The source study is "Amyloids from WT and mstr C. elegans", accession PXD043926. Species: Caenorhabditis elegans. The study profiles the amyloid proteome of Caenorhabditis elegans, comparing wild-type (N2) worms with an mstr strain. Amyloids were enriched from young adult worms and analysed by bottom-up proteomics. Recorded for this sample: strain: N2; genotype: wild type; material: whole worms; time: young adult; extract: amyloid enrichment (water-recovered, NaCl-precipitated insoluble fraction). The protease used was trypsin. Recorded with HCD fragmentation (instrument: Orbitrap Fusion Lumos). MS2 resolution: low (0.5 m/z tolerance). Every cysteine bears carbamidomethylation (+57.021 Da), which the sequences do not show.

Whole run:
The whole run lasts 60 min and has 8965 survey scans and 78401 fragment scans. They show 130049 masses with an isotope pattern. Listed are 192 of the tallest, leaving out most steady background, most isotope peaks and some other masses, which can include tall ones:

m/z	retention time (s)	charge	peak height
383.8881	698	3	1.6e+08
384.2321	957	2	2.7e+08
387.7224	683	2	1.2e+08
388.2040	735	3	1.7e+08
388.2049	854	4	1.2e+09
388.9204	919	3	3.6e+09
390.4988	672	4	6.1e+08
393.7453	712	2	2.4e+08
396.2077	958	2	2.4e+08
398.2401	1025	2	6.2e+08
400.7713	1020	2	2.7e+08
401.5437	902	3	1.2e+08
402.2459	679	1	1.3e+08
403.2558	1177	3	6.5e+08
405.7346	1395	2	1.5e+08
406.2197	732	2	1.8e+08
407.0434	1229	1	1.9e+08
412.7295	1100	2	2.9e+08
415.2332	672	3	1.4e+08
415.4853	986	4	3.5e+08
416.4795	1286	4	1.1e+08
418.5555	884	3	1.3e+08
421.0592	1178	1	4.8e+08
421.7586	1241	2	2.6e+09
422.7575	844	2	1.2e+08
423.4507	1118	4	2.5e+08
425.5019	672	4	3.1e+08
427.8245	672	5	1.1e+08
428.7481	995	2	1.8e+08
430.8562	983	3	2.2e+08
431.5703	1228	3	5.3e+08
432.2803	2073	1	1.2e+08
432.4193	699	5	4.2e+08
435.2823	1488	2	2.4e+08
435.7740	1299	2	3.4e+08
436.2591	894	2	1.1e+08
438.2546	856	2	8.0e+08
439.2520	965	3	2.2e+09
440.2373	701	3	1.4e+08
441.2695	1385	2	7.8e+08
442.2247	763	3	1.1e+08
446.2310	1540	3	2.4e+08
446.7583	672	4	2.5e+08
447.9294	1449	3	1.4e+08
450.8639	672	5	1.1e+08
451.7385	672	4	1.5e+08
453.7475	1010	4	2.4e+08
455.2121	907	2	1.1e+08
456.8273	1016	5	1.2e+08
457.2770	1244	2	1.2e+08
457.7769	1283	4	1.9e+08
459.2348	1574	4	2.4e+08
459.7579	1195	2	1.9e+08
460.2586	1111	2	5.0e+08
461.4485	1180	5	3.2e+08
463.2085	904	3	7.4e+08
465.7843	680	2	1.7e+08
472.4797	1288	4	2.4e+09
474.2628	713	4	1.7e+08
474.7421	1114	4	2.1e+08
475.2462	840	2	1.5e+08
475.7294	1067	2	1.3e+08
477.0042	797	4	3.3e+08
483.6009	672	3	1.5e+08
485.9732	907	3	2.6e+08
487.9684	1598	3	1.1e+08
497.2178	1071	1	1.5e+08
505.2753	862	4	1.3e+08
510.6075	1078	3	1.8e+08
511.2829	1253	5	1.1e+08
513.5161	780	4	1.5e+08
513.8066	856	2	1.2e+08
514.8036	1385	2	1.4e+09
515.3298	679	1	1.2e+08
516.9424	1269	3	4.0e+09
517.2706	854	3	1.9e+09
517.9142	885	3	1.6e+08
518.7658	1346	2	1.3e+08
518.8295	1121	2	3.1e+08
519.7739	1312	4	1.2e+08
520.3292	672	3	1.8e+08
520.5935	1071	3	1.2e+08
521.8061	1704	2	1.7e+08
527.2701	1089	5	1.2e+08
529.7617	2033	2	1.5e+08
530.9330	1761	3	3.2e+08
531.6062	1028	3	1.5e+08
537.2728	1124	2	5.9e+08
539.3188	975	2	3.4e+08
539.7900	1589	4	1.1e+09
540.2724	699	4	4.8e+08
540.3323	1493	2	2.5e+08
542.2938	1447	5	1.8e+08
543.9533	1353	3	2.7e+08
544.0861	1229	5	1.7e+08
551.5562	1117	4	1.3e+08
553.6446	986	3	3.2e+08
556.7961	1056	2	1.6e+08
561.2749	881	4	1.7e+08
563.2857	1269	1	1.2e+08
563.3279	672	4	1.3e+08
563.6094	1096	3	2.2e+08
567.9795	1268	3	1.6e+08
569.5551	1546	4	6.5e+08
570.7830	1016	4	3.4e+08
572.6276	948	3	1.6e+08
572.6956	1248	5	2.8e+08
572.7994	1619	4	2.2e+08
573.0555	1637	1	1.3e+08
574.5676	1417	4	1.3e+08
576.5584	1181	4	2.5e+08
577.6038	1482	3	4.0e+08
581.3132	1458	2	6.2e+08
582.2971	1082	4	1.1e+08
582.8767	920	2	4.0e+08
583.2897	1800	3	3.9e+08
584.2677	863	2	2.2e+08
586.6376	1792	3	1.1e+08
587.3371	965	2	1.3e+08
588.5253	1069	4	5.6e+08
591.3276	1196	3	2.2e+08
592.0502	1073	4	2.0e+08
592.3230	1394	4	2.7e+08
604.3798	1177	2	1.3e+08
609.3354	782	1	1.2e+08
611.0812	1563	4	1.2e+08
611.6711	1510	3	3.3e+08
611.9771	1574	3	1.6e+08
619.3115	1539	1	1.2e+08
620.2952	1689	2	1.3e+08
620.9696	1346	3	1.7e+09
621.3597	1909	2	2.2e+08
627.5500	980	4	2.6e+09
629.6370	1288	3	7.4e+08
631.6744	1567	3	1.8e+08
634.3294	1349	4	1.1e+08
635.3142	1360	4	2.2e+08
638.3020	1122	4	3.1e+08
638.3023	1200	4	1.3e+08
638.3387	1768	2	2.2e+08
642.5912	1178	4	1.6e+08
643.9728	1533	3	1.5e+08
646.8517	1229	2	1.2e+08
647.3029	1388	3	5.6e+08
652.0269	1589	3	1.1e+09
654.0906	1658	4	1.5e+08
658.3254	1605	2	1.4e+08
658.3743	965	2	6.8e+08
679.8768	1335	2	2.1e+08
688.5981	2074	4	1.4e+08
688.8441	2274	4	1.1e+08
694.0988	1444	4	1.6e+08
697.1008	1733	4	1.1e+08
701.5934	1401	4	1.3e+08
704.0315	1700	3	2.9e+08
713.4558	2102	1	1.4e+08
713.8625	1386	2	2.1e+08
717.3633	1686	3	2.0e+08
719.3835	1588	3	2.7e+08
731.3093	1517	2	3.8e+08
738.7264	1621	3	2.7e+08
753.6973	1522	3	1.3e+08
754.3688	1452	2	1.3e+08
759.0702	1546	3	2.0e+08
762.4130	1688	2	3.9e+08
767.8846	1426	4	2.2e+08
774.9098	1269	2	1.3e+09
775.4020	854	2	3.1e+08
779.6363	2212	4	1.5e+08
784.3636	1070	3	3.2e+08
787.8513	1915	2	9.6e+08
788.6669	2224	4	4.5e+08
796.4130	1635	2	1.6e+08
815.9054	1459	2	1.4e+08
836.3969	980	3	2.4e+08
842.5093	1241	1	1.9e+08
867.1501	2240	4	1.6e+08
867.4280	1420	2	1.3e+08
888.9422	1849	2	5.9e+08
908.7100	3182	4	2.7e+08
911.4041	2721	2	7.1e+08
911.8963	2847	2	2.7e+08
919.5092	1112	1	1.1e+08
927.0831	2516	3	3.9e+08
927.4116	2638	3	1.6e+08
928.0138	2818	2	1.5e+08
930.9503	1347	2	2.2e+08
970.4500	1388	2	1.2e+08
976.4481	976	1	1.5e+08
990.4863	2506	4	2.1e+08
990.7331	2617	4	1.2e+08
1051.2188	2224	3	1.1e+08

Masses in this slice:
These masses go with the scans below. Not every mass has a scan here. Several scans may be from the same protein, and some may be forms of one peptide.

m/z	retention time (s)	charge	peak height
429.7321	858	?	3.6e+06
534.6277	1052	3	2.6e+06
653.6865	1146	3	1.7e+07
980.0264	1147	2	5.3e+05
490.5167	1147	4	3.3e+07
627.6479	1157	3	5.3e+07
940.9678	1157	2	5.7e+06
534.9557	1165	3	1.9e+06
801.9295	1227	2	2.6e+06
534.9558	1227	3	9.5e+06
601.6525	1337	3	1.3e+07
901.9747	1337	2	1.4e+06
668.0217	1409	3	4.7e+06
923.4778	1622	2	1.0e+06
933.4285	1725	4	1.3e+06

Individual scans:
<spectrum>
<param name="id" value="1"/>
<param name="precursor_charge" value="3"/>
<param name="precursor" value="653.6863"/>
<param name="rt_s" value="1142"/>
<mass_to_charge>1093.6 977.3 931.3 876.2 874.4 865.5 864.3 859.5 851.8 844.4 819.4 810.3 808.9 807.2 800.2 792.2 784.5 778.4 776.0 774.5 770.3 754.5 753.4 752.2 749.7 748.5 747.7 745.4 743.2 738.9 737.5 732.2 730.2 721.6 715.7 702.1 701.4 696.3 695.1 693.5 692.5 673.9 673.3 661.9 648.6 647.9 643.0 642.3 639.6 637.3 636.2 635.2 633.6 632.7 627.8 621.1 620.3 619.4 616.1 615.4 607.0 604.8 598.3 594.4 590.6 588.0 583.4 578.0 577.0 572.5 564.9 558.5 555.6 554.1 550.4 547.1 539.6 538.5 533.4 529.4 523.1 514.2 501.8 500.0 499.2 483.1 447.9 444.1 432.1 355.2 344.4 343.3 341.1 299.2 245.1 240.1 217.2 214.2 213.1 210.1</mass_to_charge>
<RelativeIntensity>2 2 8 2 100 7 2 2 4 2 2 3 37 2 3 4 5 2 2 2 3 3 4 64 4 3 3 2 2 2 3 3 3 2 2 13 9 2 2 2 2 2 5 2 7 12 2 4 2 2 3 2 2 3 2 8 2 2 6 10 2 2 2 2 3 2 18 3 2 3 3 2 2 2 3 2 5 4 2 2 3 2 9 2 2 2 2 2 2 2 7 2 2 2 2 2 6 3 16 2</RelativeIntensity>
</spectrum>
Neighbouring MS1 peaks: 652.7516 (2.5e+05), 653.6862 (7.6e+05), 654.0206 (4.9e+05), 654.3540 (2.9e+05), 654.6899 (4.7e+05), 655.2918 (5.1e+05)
Putative IDs:
1) VIMITGDNKNTAEAIGRR (very high, 98%)
Protein: Calcium-transporting ATPase (sca-1, G5EEK8)
Annotation: 572.5 y5; 752.2 y14²⁺; 501.8 y14³⁺; 808.9 y15²⁺; 874.4 y16²⁺; 583.4 y16³⁺; 213.1 b2; 615.4 b6 or y11²⁺; 701.4 y6 or y13²⁺; 647.9 p-H2O³⁺

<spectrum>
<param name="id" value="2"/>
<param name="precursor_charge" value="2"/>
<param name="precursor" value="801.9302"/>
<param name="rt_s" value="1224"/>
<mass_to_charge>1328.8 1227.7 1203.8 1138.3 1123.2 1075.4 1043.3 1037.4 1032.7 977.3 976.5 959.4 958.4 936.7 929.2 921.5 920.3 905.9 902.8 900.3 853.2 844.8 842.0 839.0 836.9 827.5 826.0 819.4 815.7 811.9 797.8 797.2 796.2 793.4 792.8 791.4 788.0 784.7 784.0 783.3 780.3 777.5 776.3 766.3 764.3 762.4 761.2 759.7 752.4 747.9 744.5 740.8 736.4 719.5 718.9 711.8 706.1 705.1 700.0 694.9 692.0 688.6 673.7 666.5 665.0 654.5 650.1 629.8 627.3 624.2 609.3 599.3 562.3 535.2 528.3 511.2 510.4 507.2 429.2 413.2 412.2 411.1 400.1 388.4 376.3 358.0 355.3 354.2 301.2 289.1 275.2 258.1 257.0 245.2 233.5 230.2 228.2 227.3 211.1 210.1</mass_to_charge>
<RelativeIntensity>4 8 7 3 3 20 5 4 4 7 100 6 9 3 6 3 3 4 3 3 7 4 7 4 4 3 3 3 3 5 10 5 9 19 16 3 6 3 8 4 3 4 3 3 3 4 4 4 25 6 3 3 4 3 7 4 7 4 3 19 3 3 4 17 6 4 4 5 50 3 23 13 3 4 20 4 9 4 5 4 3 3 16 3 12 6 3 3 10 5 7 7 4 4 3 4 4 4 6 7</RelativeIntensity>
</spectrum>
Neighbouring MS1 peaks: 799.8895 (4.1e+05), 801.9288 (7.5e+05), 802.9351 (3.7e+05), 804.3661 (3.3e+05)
Putative IDs:
1) VN[+0.9840]GQKVPLTSAMTQK (very high, 98%)
Protein: Calcium-transporting ATPase (sca-1, G5EEK8)
Annotation: 275.2 y2; 376.3 y3; 507.2 y4; 766.3 y7; 976.5 y9; 1203.8 y11; 666.5 y12²⁺; 694.9 y13²⁺; 752.4 y14²⁺; 400.1 b4; 528.3 b5; 627.3 b6; 1227.7 b12; 1328.8 b13; 258.1 y2-NH3; 958.4 y9-H2O; 510.4 b5-H2O; 609.3 b6-H2O; 819.4 b8-H2O; 921.5 b9-NH3; 599.3 a6; 792.8 p-H2O²⁺; 977.3 y9 M+1

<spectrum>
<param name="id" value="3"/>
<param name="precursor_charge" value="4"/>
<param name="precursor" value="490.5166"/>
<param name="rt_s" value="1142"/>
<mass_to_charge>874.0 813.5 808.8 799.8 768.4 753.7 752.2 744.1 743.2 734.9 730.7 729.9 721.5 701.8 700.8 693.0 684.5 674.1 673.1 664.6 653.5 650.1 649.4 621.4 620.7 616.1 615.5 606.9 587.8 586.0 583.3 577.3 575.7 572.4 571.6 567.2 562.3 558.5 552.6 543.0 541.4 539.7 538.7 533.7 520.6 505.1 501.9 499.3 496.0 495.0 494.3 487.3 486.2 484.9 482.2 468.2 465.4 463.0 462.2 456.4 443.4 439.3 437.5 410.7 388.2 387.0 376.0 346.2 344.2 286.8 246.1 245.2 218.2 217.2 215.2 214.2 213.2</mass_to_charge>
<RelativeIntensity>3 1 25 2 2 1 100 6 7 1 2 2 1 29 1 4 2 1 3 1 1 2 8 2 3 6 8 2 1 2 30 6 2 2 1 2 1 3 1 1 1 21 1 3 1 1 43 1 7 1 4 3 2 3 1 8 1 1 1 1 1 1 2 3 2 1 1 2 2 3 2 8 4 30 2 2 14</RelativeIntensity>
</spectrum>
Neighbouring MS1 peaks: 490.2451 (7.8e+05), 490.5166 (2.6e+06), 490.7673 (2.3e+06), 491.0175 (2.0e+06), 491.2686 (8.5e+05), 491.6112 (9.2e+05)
The same neutral mass as scan 1, at another charge and at about the same time. Shared peaks include scan 1's b2, y14²⁺, y14³⁺, y15²⁺, y16²⁺ and y16³⁺.
Putative IDs:
1) VIMITGDNKNTAEAIGRR (very high, 99%)
Protein: Calcium-transporting ATPase (sca-1, G5EEK8)
Annotation: 286.8 y5²⁺; 673.1 y12²⁺; 468.2 y13³⁺; 752.2 y14²⁺; 501.9 y14³⁺; 808.8 y15²⁺; 539.7 y15³⁺; 874.0 y16²⁺; 583.3 y16³⁺; 213.2 b2; 684.5 y6-NH3; 615.5 b6 or y11²⁺; 701.8 y13²⁺ or y6

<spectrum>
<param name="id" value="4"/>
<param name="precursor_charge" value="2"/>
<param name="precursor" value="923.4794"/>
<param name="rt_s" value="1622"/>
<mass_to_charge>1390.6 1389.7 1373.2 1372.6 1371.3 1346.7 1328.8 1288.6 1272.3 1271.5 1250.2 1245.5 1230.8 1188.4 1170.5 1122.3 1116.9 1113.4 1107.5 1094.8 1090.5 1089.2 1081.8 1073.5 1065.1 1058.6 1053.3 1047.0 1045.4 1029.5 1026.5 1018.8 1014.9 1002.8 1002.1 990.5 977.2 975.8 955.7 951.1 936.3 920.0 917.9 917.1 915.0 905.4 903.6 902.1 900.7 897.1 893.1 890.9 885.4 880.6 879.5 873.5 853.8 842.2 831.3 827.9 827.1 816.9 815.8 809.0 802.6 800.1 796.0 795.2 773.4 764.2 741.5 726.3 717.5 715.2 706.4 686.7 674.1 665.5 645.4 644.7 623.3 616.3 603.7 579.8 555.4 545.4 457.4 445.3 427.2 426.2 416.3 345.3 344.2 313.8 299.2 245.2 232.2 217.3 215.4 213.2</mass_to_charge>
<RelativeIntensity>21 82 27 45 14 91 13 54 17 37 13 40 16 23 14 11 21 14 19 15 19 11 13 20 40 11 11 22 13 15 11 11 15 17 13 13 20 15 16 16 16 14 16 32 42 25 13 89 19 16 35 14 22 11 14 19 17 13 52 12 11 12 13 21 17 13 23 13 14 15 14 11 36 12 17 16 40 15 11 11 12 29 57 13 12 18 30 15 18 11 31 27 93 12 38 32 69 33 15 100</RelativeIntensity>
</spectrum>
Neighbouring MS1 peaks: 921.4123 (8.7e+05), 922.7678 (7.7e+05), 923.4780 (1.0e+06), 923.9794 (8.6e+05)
Putative IDs:
1) VIMITGDNK[+43.0058]NTAEAIGR (high, 85%)
2) something else (very low, 15%)
Protein: Calcium-transporting ATPase (sca-1, G5EEK8)
Annotation: 232.2 y2; 345.3 y3; 416.3 y4; 545.4 y5; 616.3 y6; 717.5 y7; 831.3 y8; 1288.6 y12; 1389.7 y13; 213.2 b2; 344.2 b3; 457.4 b4; 1230.8 b11; 1390.6 y13 M+1

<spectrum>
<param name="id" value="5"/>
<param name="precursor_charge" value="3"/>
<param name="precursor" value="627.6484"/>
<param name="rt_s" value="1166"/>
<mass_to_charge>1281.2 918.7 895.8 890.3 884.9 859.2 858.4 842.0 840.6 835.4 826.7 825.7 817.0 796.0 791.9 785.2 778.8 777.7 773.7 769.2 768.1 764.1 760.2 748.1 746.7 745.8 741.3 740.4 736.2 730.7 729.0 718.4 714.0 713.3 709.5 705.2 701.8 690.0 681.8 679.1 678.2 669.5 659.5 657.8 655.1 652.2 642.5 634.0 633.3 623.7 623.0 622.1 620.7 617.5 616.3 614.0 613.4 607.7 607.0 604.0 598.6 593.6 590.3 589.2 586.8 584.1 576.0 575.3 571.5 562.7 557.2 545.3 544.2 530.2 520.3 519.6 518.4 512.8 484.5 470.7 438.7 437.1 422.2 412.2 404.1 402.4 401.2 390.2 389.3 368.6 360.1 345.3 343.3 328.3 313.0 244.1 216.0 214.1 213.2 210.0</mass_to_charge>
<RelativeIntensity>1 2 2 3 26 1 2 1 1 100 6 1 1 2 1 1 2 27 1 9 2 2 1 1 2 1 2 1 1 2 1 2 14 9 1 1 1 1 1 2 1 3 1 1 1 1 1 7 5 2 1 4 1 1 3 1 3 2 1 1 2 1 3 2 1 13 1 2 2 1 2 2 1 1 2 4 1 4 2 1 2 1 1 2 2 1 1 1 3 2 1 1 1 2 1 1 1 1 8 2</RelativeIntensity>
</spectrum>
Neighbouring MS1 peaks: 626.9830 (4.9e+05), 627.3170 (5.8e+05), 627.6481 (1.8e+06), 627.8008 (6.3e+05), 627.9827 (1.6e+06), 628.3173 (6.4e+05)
Putative IDs:
1) IVDQCVQYGTGRDTLR (very high, 99%)
Protein: Calcium-transporting ATPase (sca-1, G5EEK8)
Annotation: 389.3 y3; 584.1 y10²⁺; 633.3 y11²⁺; 713.3 y12²⁺; 777.7 y13²⁺; 835.4 y14²⁺; 590.3 y15³⁺; 213.2 b2; 616.3 b5; 769.2 y13-NH3²⁺

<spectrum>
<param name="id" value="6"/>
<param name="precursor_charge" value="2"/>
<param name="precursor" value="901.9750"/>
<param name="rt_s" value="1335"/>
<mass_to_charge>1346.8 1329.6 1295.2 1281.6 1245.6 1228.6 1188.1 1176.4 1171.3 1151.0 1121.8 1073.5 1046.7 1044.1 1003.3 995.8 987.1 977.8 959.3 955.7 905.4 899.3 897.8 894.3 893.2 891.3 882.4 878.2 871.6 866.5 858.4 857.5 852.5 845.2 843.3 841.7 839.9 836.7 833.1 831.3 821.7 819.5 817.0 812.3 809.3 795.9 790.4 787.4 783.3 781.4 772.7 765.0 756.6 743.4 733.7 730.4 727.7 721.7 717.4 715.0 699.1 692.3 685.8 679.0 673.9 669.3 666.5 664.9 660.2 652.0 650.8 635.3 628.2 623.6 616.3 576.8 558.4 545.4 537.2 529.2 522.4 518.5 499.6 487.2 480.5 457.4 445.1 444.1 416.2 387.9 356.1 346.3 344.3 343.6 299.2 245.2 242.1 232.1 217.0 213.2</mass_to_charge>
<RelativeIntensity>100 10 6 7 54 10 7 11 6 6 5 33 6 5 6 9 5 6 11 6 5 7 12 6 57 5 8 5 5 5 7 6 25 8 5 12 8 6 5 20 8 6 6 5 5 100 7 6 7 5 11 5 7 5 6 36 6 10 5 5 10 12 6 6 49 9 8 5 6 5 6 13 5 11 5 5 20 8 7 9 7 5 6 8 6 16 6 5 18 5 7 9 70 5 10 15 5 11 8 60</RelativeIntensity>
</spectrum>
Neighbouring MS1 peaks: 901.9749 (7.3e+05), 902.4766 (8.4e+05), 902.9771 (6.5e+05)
Against scan 4, this peptide measures about 43.01 Da lighter. The peaks in common include scan 4's b3, b4, y2, y4, y5, y6, y7 and y8. Shifted by that mass: that scan's y12 to 1245.6, y13 to 1346.8.
Putative IDs:
1) VIMITGDNKNTAEAIGR (very high, 99%)
Protein: Calcium-transporting ATPase (sca-1, G5EEK8)
Annotation: 232.1 y2; 416.2 y4; 545.4 y5; 616.3 y6; 717.4 y7; 831.3 y8; 959.3 y9; 1073.5 y10; 1245.6 y12; 623.6 y12²⁺; 1346.8 y13; 673.9 y13²⁺; 795.9 y15²⁺; 852.5 y16²⁺; 213.2 b2; 344.3 b3; 457.4 b4; 558.4 b5; 730.4 b7; 1228.6 y12-NH3; 1329.6 y13-NH3; 893.2 p-H2O²⁺

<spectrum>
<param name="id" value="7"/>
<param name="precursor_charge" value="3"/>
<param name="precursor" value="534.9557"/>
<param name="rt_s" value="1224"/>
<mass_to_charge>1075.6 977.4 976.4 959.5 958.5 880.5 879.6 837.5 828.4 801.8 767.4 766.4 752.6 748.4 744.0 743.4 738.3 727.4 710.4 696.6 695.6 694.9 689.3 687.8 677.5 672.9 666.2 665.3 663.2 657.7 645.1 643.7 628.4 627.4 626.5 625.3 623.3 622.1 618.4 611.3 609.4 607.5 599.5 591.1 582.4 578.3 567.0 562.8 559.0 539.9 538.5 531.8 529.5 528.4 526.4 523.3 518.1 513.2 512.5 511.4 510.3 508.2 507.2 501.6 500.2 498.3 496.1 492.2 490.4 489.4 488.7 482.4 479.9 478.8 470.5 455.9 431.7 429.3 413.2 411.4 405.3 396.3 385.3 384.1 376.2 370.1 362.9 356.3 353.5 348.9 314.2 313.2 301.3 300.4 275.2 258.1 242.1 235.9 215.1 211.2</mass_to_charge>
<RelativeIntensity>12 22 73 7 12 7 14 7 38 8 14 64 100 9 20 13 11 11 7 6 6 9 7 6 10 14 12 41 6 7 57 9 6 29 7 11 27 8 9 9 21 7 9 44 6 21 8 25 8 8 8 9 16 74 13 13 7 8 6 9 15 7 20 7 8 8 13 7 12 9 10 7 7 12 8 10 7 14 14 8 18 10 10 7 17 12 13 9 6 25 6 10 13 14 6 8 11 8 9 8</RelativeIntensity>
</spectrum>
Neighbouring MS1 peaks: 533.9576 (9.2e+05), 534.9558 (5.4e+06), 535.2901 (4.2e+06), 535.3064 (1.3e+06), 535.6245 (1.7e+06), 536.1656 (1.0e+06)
Same neutral mass as scan 2, at another charge and at about the same time. The peaks in common include that scan's b6, y2, y3, y4, y7, y9, y13²⁺ and y14²⁺.
Putative IDs:
1) VN[+0.9840]GQKVPLTSAMTQK (very high, 98%)
Protein: Calcium-transporting ATPase (sca-1, G5EEK8)
Annotation: 275.2 y2; 376.2 y3; 507.2 y4; 578.3 y5; 665.3 y6; 766.4 y7; 879.6 y8; 976.4 y9; 488.7 y9²⁺; 1075.6 y10; 538.5 y10²⁺; 694.9 y13²⁺; 752.6 y14²⁺; 215.1 b2; 528.4 b5; 627.4 b6; 362.9 b7²⁺; 837.5 b8; 513.2 b10²⁺; 258.1 y2-NH3; 510.3 b5-H2O; 609.4 b6-H2O; 508.2 y4 M+1; 529.5 b5 M+1; 628.4 b6 M+1; 666.2 y6 M+1; 767.4 y7 M+1; 880.5 y8 M+1; 977.4 y9 M+1

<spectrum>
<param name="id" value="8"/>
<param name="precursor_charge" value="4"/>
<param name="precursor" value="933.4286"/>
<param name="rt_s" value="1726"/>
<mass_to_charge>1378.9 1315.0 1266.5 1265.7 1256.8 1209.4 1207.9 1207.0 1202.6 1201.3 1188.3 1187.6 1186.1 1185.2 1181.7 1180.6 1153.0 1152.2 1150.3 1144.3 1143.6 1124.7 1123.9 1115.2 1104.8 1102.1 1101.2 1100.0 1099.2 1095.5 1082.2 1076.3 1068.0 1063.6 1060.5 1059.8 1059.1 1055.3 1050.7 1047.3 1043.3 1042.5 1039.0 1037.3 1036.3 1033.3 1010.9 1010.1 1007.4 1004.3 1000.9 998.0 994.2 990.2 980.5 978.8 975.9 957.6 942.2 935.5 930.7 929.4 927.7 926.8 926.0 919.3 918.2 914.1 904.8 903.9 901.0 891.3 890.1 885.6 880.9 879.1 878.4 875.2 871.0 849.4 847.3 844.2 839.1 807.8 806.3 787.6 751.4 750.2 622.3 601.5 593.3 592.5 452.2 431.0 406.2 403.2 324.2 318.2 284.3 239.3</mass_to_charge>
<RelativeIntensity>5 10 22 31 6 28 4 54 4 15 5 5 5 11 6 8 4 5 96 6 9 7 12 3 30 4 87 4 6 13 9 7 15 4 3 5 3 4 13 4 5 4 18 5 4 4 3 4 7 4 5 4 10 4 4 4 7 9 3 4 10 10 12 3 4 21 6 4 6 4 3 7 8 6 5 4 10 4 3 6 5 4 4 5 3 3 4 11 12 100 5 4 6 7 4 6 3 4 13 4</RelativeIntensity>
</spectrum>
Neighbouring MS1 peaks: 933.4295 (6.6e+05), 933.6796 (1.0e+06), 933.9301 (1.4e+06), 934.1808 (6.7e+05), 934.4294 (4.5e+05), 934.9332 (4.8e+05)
Putative IDs:
1) IGLFGENEDTTGKAYTGREFDDLPPEQQSEACR (very high, 99%)
Protein: Calcium-transporting ATPase (sca-1, G5EEK8)
Annotation: 406.2 y3; 622.3 y5; 750.2 y6; 878.4 y7; 1007.4 y8; 1104.8 y9; 601.5 y10²⁺; 1068.0 y18²⁺; 1185.2 y20²⁺; 1378.9 y24²⁺; 1039.0 y27³⁺; 1082.2 y28³⁺; 1101.2 y29³⁺; 1207.0 y32³⁺; 284.3 b3; 1209.4 b22²⁺; 1265.7 b23²⁺

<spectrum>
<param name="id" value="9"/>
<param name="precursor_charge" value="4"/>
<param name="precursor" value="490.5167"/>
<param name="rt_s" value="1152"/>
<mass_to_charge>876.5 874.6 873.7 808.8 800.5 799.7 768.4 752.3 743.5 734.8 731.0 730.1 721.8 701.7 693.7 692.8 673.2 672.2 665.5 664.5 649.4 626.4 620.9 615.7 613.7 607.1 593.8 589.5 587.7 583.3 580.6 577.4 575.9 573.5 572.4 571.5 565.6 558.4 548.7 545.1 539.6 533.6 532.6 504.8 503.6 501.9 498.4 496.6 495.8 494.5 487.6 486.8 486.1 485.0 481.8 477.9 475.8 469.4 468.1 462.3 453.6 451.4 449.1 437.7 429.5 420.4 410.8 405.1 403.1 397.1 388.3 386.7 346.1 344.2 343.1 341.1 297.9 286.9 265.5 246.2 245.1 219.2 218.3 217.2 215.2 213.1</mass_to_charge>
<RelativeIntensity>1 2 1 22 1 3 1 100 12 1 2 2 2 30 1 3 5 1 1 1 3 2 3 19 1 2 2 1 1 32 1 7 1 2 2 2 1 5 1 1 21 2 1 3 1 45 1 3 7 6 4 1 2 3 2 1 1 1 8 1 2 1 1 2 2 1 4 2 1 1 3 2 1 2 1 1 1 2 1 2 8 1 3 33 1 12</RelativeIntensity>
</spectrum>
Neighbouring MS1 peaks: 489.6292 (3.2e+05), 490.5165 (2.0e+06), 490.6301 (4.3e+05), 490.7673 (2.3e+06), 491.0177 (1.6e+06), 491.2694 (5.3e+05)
The same precursor as scan 3 and at about the same time. Recurring here: that scan's y5²⁺, y12²⁺, y13³⁺, y14²⁺, y14³⁺, y15²⁺, y15³⁺ and y16³⁺.
Putative IDs:
1) VIMITGDNKNTAEAIGRR (very high, 99%)
Protein: Calcium-transporting ATPase (sca-1, G5EEK8)
Annotation: 388.3 y3; 286.9 y5²⁺; 494.5 y9²⁺; 673.2 y12²⁺; 468.1 y13³⁺; 752.3 y14²⁺; 501.9 y14³⁺; 808.8 y15²⁺; 539.6 y15³⁺; 583.3 y16³⁺; 213.1 b2; 615.7 y11²⁺ or b6; 701.7 y6 or y13²⁺

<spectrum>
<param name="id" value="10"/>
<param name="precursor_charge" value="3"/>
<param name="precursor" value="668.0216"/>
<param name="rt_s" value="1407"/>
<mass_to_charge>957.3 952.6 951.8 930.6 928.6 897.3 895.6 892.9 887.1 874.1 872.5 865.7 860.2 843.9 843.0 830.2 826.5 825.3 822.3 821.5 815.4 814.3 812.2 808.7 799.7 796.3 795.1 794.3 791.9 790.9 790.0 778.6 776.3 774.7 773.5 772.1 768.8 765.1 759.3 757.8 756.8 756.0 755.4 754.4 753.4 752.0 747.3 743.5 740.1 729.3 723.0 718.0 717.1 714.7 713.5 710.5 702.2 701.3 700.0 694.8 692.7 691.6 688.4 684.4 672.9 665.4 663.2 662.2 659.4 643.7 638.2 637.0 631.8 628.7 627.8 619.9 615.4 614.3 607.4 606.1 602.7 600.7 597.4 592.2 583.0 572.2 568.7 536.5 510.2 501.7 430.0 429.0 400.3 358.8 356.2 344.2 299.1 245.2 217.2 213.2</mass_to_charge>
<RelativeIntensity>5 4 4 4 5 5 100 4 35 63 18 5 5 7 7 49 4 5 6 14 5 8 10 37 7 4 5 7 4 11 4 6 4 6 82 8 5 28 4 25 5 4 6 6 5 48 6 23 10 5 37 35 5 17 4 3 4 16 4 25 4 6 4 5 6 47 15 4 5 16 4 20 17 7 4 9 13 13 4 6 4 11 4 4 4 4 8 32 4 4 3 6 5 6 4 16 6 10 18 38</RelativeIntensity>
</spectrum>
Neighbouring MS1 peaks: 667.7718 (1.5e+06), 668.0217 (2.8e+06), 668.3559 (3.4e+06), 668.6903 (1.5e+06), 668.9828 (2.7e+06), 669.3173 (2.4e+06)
Compared with scan 9, this peptide measures about 43.01 Da heavier. Shared peaks include that scan's b2. Moved by the same mass, divided by the ion's charge: that scan's y12²⁺ to 694.8, y14²⁺ to 773.5, y15²⁺ to 830.2.
Putative IDs:
1) VIMITGDNK[+43.0058]NTAEAIGRR (high, 85%)
2) something else (very low, 15%)
Protein: Calcium-transporting ATPase (sca-1, G5EEK8)
Annotation: 701.3 y6; 637.0 y11²⁺; 694.8 y12²⁺; 723.0 y13²⁺; 773.5 y14²⁺; 830.2 y15²⁺; 895.6 y16²⁺; 213.2 b2; 344.2 b3; 615.4 b6; 702.2 y6 M+1

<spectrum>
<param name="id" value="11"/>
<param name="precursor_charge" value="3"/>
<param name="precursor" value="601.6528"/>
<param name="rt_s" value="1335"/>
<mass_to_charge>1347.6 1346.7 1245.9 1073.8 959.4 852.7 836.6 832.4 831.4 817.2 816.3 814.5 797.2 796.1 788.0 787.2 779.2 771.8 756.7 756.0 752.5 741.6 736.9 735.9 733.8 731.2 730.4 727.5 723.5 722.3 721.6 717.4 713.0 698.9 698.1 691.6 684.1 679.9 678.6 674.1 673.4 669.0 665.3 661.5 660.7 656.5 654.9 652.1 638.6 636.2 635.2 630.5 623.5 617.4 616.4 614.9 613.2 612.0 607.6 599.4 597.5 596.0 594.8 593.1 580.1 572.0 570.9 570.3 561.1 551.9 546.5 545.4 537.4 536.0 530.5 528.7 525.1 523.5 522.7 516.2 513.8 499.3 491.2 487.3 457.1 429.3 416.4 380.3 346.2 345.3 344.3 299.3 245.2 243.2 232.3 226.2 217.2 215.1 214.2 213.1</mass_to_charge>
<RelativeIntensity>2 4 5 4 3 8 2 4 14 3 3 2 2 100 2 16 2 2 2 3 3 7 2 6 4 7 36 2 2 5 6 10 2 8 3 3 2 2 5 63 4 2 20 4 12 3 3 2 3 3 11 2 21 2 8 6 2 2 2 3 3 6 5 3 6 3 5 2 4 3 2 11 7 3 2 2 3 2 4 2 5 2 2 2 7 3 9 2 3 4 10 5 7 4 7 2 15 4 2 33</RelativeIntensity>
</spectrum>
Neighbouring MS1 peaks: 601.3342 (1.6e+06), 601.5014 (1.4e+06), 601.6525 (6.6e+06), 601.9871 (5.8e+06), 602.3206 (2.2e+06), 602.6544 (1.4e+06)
Same neutral mass as scan 6, in a different charge state and at about the same time. Recurring here: scan 6's y7, y8, y10, y12²⁺, y13, y13²⁺, y15²⁺ and y16²⁺.
Putative IDs:
1) VIMITGDNKNTAEAIGR (very high, 99%)
Protein: Calcium-transporting ATPase (sca-1, G5EEK8)
Annotation: 232.3 y2; 545.4 y5; 616.4 y6; 717.4 y7; 831.4 y8; 1073.8 y10; 537.4 y10²⁺; 623.5 y12²⁺; 1346.7 y13; 674.1 y13²⁺; 796.1 y15²⁺; 852.7 y16²⁺; 213.1 b2; 344.3 b3; 599.4 y6-NH3; 597.5 b6-H2O; 416.4 y4 or y8²⁺; 730.4 b7 or y14²⁺; 546.5 y5 M+1; 617.4 y6 M+1; 832.4 y8 M+1; 1347.6 y13 M+1

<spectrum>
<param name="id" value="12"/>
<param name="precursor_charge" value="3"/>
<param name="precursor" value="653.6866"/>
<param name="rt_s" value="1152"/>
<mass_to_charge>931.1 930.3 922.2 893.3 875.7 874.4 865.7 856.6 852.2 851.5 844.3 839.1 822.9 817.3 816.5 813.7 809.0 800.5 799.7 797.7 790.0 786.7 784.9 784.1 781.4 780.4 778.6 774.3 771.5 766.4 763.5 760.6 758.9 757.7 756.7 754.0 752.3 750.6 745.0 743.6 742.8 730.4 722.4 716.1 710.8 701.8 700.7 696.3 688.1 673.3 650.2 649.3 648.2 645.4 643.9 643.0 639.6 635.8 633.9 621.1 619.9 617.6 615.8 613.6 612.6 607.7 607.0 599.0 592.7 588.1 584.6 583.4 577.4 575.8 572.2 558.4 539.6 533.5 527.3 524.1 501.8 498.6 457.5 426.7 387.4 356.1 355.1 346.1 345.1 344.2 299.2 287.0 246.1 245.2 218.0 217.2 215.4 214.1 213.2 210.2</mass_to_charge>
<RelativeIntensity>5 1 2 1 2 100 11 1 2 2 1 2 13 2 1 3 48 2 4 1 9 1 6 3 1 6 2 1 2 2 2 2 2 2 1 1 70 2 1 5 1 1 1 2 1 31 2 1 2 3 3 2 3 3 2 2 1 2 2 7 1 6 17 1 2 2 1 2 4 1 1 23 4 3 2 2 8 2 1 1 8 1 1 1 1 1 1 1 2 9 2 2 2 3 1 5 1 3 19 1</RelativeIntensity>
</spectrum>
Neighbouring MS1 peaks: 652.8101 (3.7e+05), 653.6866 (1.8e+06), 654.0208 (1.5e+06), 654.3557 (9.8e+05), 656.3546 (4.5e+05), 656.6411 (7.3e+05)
Same neutral mass as scan 9, at another charge and at about the same time. Recurring here: that scan's y12²⁺, y14²⁺, y15³⁺ and y16³⁺.
Putative IDs:
1) VIMITGDNKNTAEAIGRR (very high, 99%)
Protein: Calcium-transporting ATPase (sca-1, G5EEK8)
Annotation: 501.8 y4; 673.3 y12²⁺; 752.3 y14²⁺; 539.6 y15³⁺; 874.4 y16²⁺; 583.4 y16³⁺; 615.8 y11²⁺ or b6; 701.8 y6 or y13²⁺

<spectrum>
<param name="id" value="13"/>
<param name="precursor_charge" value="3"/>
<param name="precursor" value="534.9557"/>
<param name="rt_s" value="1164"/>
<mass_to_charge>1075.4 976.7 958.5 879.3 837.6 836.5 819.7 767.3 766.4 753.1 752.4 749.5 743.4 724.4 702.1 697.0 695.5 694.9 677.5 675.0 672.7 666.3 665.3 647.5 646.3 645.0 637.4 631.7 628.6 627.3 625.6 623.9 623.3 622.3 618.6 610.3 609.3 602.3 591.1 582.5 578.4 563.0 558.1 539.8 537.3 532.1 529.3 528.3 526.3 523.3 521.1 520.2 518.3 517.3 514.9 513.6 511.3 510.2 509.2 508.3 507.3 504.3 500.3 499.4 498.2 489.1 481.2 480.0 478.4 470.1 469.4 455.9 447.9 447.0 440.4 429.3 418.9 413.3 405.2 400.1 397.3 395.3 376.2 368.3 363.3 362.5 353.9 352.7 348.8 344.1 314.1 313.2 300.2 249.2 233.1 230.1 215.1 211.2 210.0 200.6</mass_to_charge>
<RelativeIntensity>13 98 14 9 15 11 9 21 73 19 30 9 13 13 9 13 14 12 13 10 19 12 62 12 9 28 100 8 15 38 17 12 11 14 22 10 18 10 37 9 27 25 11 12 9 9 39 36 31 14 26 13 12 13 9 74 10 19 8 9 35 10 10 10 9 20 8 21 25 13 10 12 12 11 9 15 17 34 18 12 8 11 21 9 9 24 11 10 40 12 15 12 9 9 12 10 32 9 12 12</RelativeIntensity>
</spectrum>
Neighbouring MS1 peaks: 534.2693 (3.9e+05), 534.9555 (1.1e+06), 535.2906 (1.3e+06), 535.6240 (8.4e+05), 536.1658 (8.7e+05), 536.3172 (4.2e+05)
The same precursor as scan 7. Recurring here: scan 7's y3, y4, y5, y6, y7, y9, y13²⁺ and y14²⁺.
Putative IDs:
1) VN[+0.9840]GQKVPLTSAMTQK (very high, 98%)
Protein: Calcium-transporting ATPase (sca-1, G5EEK8)
Annotation: 376.2 y3; 507.3 y4; 578.4 y5; 665.3 y6; 766.4 y7; 440.4 y8²⁺; 976.7 y9; 602.3 y11²⁺; 694.9 y13²⁺; 752.4 y14²⁺; 215.1 b2; 400.1 b4; 528.3 b5; 627.3 b6; 724.4 b7; 837.6 b8; 513.6 b10²⁺; 510.2 b5-H2O; 529.3 p-H2O³⁺; 508.3 y4 M+1; 767.3 y7 M+1

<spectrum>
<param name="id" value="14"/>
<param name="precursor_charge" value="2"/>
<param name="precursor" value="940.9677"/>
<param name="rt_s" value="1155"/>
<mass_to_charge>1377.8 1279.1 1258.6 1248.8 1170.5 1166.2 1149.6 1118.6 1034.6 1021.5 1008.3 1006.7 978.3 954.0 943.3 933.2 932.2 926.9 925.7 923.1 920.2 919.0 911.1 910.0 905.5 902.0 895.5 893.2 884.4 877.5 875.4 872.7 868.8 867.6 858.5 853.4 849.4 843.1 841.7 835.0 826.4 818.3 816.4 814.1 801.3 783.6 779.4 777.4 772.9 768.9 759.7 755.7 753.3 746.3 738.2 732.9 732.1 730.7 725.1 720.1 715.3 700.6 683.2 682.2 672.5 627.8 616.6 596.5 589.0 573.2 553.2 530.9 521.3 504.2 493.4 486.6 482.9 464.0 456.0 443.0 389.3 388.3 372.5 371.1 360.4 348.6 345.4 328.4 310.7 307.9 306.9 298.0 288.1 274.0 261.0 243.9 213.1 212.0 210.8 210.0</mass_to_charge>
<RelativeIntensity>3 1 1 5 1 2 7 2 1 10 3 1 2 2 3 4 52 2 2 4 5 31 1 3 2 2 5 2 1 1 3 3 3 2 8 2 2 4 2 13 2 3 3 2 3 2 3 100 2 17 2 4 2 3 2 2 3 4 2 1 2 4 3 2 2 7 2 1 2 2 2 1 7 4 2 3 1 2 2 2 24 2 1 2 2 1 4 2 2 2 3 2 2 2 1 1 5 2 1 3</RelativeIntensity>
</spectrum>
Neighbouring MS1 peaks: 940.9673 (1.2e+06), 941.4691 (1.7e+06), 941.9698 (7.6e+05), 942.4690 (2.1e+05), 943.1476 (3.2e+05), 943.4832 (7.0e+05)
Same neutral mass as scan 5, at another charge and at about the same time. Recurring here: that scan's b2, y3, y13²⁺ and y14²⁺.
Putative IDs:
1) IVDQCVQYGTGRDTLR (very high, 99%)
Protein: Calcium-transporting ATPase (sca-1, G5EEK8)
Annotation: 389.3 y3; 504.2 y4; 818.3 y7; 875.4 y8; 777.4 y13²⁺; 835.0 y14²⁺; 213.1 b2; 371.1 y3-H2O; 801.3 y7-NH3; 858.5 y8-NH3; 1021.5 y9-NH3; 1149.6 y10-NH3; 826.4 b7-NH3; 768.9 y13-H2O²⁺ or y13-NH3²⁺; 932.2 p-H2O²⁺

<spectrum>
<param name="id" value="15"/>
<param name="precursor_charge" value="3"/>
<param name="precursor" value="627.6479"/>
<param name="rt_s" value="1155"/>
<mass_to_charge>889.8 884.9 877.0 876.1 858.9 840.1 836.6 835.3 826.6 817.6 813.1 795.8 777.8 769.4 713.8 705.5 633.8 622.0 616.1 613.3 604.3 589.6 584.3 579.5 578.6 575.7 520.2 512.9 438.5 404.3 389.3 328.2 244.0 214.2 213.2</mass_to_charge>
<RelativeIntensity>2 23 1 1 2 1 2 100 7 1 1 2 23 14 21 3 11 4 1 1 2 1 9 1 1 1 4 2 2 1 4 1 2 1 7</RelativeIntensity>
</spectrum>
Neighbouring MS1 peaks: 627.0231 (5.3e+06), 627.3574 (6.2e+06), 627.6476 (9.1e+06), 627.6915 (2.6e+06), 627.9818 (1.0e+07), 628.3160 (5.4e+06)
The same neutral mass as scan 14, in a different charge state and at about the same time. Recurring here: that scan's b2, y3, y13²⁺ and y14²⁺.
Putative IDs:
1) IVDQCVQYGTGRDTLR (very high, 99%)
Protein: Calcium-transporting ATPase (sca-1, G5EEK8)
Annotation: 389.3 y3; 520.2 y9²⁺; 633.8 y11²⁺; 713.8 y12²⁺; 777.8 y13²⁺; 835.3 y14²⁺; 884.9 y15²⁺; 213.2 b2; 584.3 y10²⁺ or y15-H2O³⁺; 622.0 p-H2O³⁺

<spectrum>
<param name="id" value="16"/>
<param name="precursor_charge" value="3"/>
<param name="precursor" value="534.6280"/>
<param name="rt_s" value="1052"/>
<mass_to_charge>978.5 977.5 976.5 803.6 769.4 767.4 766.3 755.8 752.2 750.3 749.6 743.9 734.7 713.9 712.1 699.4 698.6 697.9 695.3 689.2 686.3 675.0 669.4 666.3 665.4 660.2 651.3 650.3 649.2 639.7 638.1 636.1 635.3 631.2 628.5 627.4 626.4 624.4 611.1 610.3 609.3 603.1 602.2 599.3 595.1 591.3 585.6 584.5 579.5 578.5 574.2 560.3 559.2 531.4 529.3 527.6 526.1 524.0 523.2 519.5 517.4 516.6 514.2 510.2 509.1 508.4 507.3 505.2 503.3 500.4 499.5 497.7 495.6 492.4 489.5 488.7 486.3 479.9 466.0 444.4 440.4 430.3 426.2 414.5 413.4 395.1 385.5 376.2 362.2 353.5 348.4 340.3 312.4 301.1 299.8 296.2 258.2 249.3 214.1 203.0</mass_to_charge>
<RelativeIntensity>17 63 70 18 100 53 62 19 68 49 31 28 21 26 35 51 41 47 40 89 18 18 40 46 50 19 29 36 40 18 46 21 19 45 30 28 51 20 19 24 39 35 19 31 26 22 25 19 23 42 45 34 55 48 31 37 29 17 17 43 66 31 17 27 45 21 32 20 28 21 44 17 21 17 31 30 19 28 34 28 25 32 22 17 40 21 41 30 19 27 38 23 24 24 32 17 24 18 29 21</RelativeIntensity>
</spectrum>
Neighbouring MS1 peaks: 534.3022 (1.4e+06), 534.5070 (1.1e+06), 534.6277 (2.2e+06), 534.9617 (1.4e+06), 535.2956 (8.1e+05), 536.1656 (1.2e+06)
Compared with scan 7, this peptide measures about 0.98 Da lighter. Shared peaks include scan 7's y3, y4, y6, y7, y9, y9²⁺ and y14²⁺.
Putative IDs:
1) VNGQKVPLTSAMTQK (very high, 99%)
Protein: Calcium-transporting ATPase (sca-1, G5EEK8)
Annotation: 376.2 y3; 507.3 y4; 665.4 y6; 766.3 y7; 440.4 y8²⁺; 976.5 y9; 488.7 y9²⁺; 752.2 y14²⁺; 214.1 b2; 626.4 b6; 362.2 b7²⁺; 258.2 y2-NH3

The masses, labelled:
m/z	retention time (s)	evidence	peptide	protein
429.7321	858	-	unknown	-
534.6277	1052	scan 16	VNGQKVPLTSAMTQK	sca-1
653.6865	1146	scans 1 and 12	VIMITGDNKNTAEAIGRR	sca-1
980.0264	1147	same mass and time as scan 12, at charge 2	VIMITGDNKNTAEAIGRR	sca-1
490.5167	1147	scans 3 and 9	VIMITGDNKNTAEAIGRR	sca-1
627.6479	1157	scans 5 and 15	IVDQCVQYGTGRDTLR	sca-1
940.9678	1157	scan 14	IVDQCVQYGTGRDTLR	sca-1
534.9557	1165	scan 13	VN[+0.9840]GQKVPLTSAMTQK	sca-1
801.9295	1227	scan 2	VN[+0.9840]GQKVPLTSAMTQK	sca-1
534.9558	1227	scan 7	VN[+0.9840]GQKVPLTSAMTQK	sca-1
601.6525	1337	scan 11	VIMITGDNKNTAEAIGR	sca-1
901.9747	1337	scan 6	VIMITGDNKNTAEAIGR	sca-1
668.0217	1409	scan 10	VIMITGDNK[+43.0058]NTAEAIGRR	sca-1
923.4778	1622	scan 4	VIMITGDNK[+43.0058]NTAEAIGR	sca-1
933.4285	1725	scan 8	IGLFGENEDTTGKAYTGREFDDLPPEQQSEACR	sca-1

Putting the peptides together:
- Scans 1, 2, 3, 4, 5, 6, 7, 8, 9, 10, 11, 12, 13, 14, 15 and 16: 5 peptides of Calcium-transporting ATPase (sca-1, G5EEK8). These scans cover residues 531-561 and 622-672 of its 1059 residues.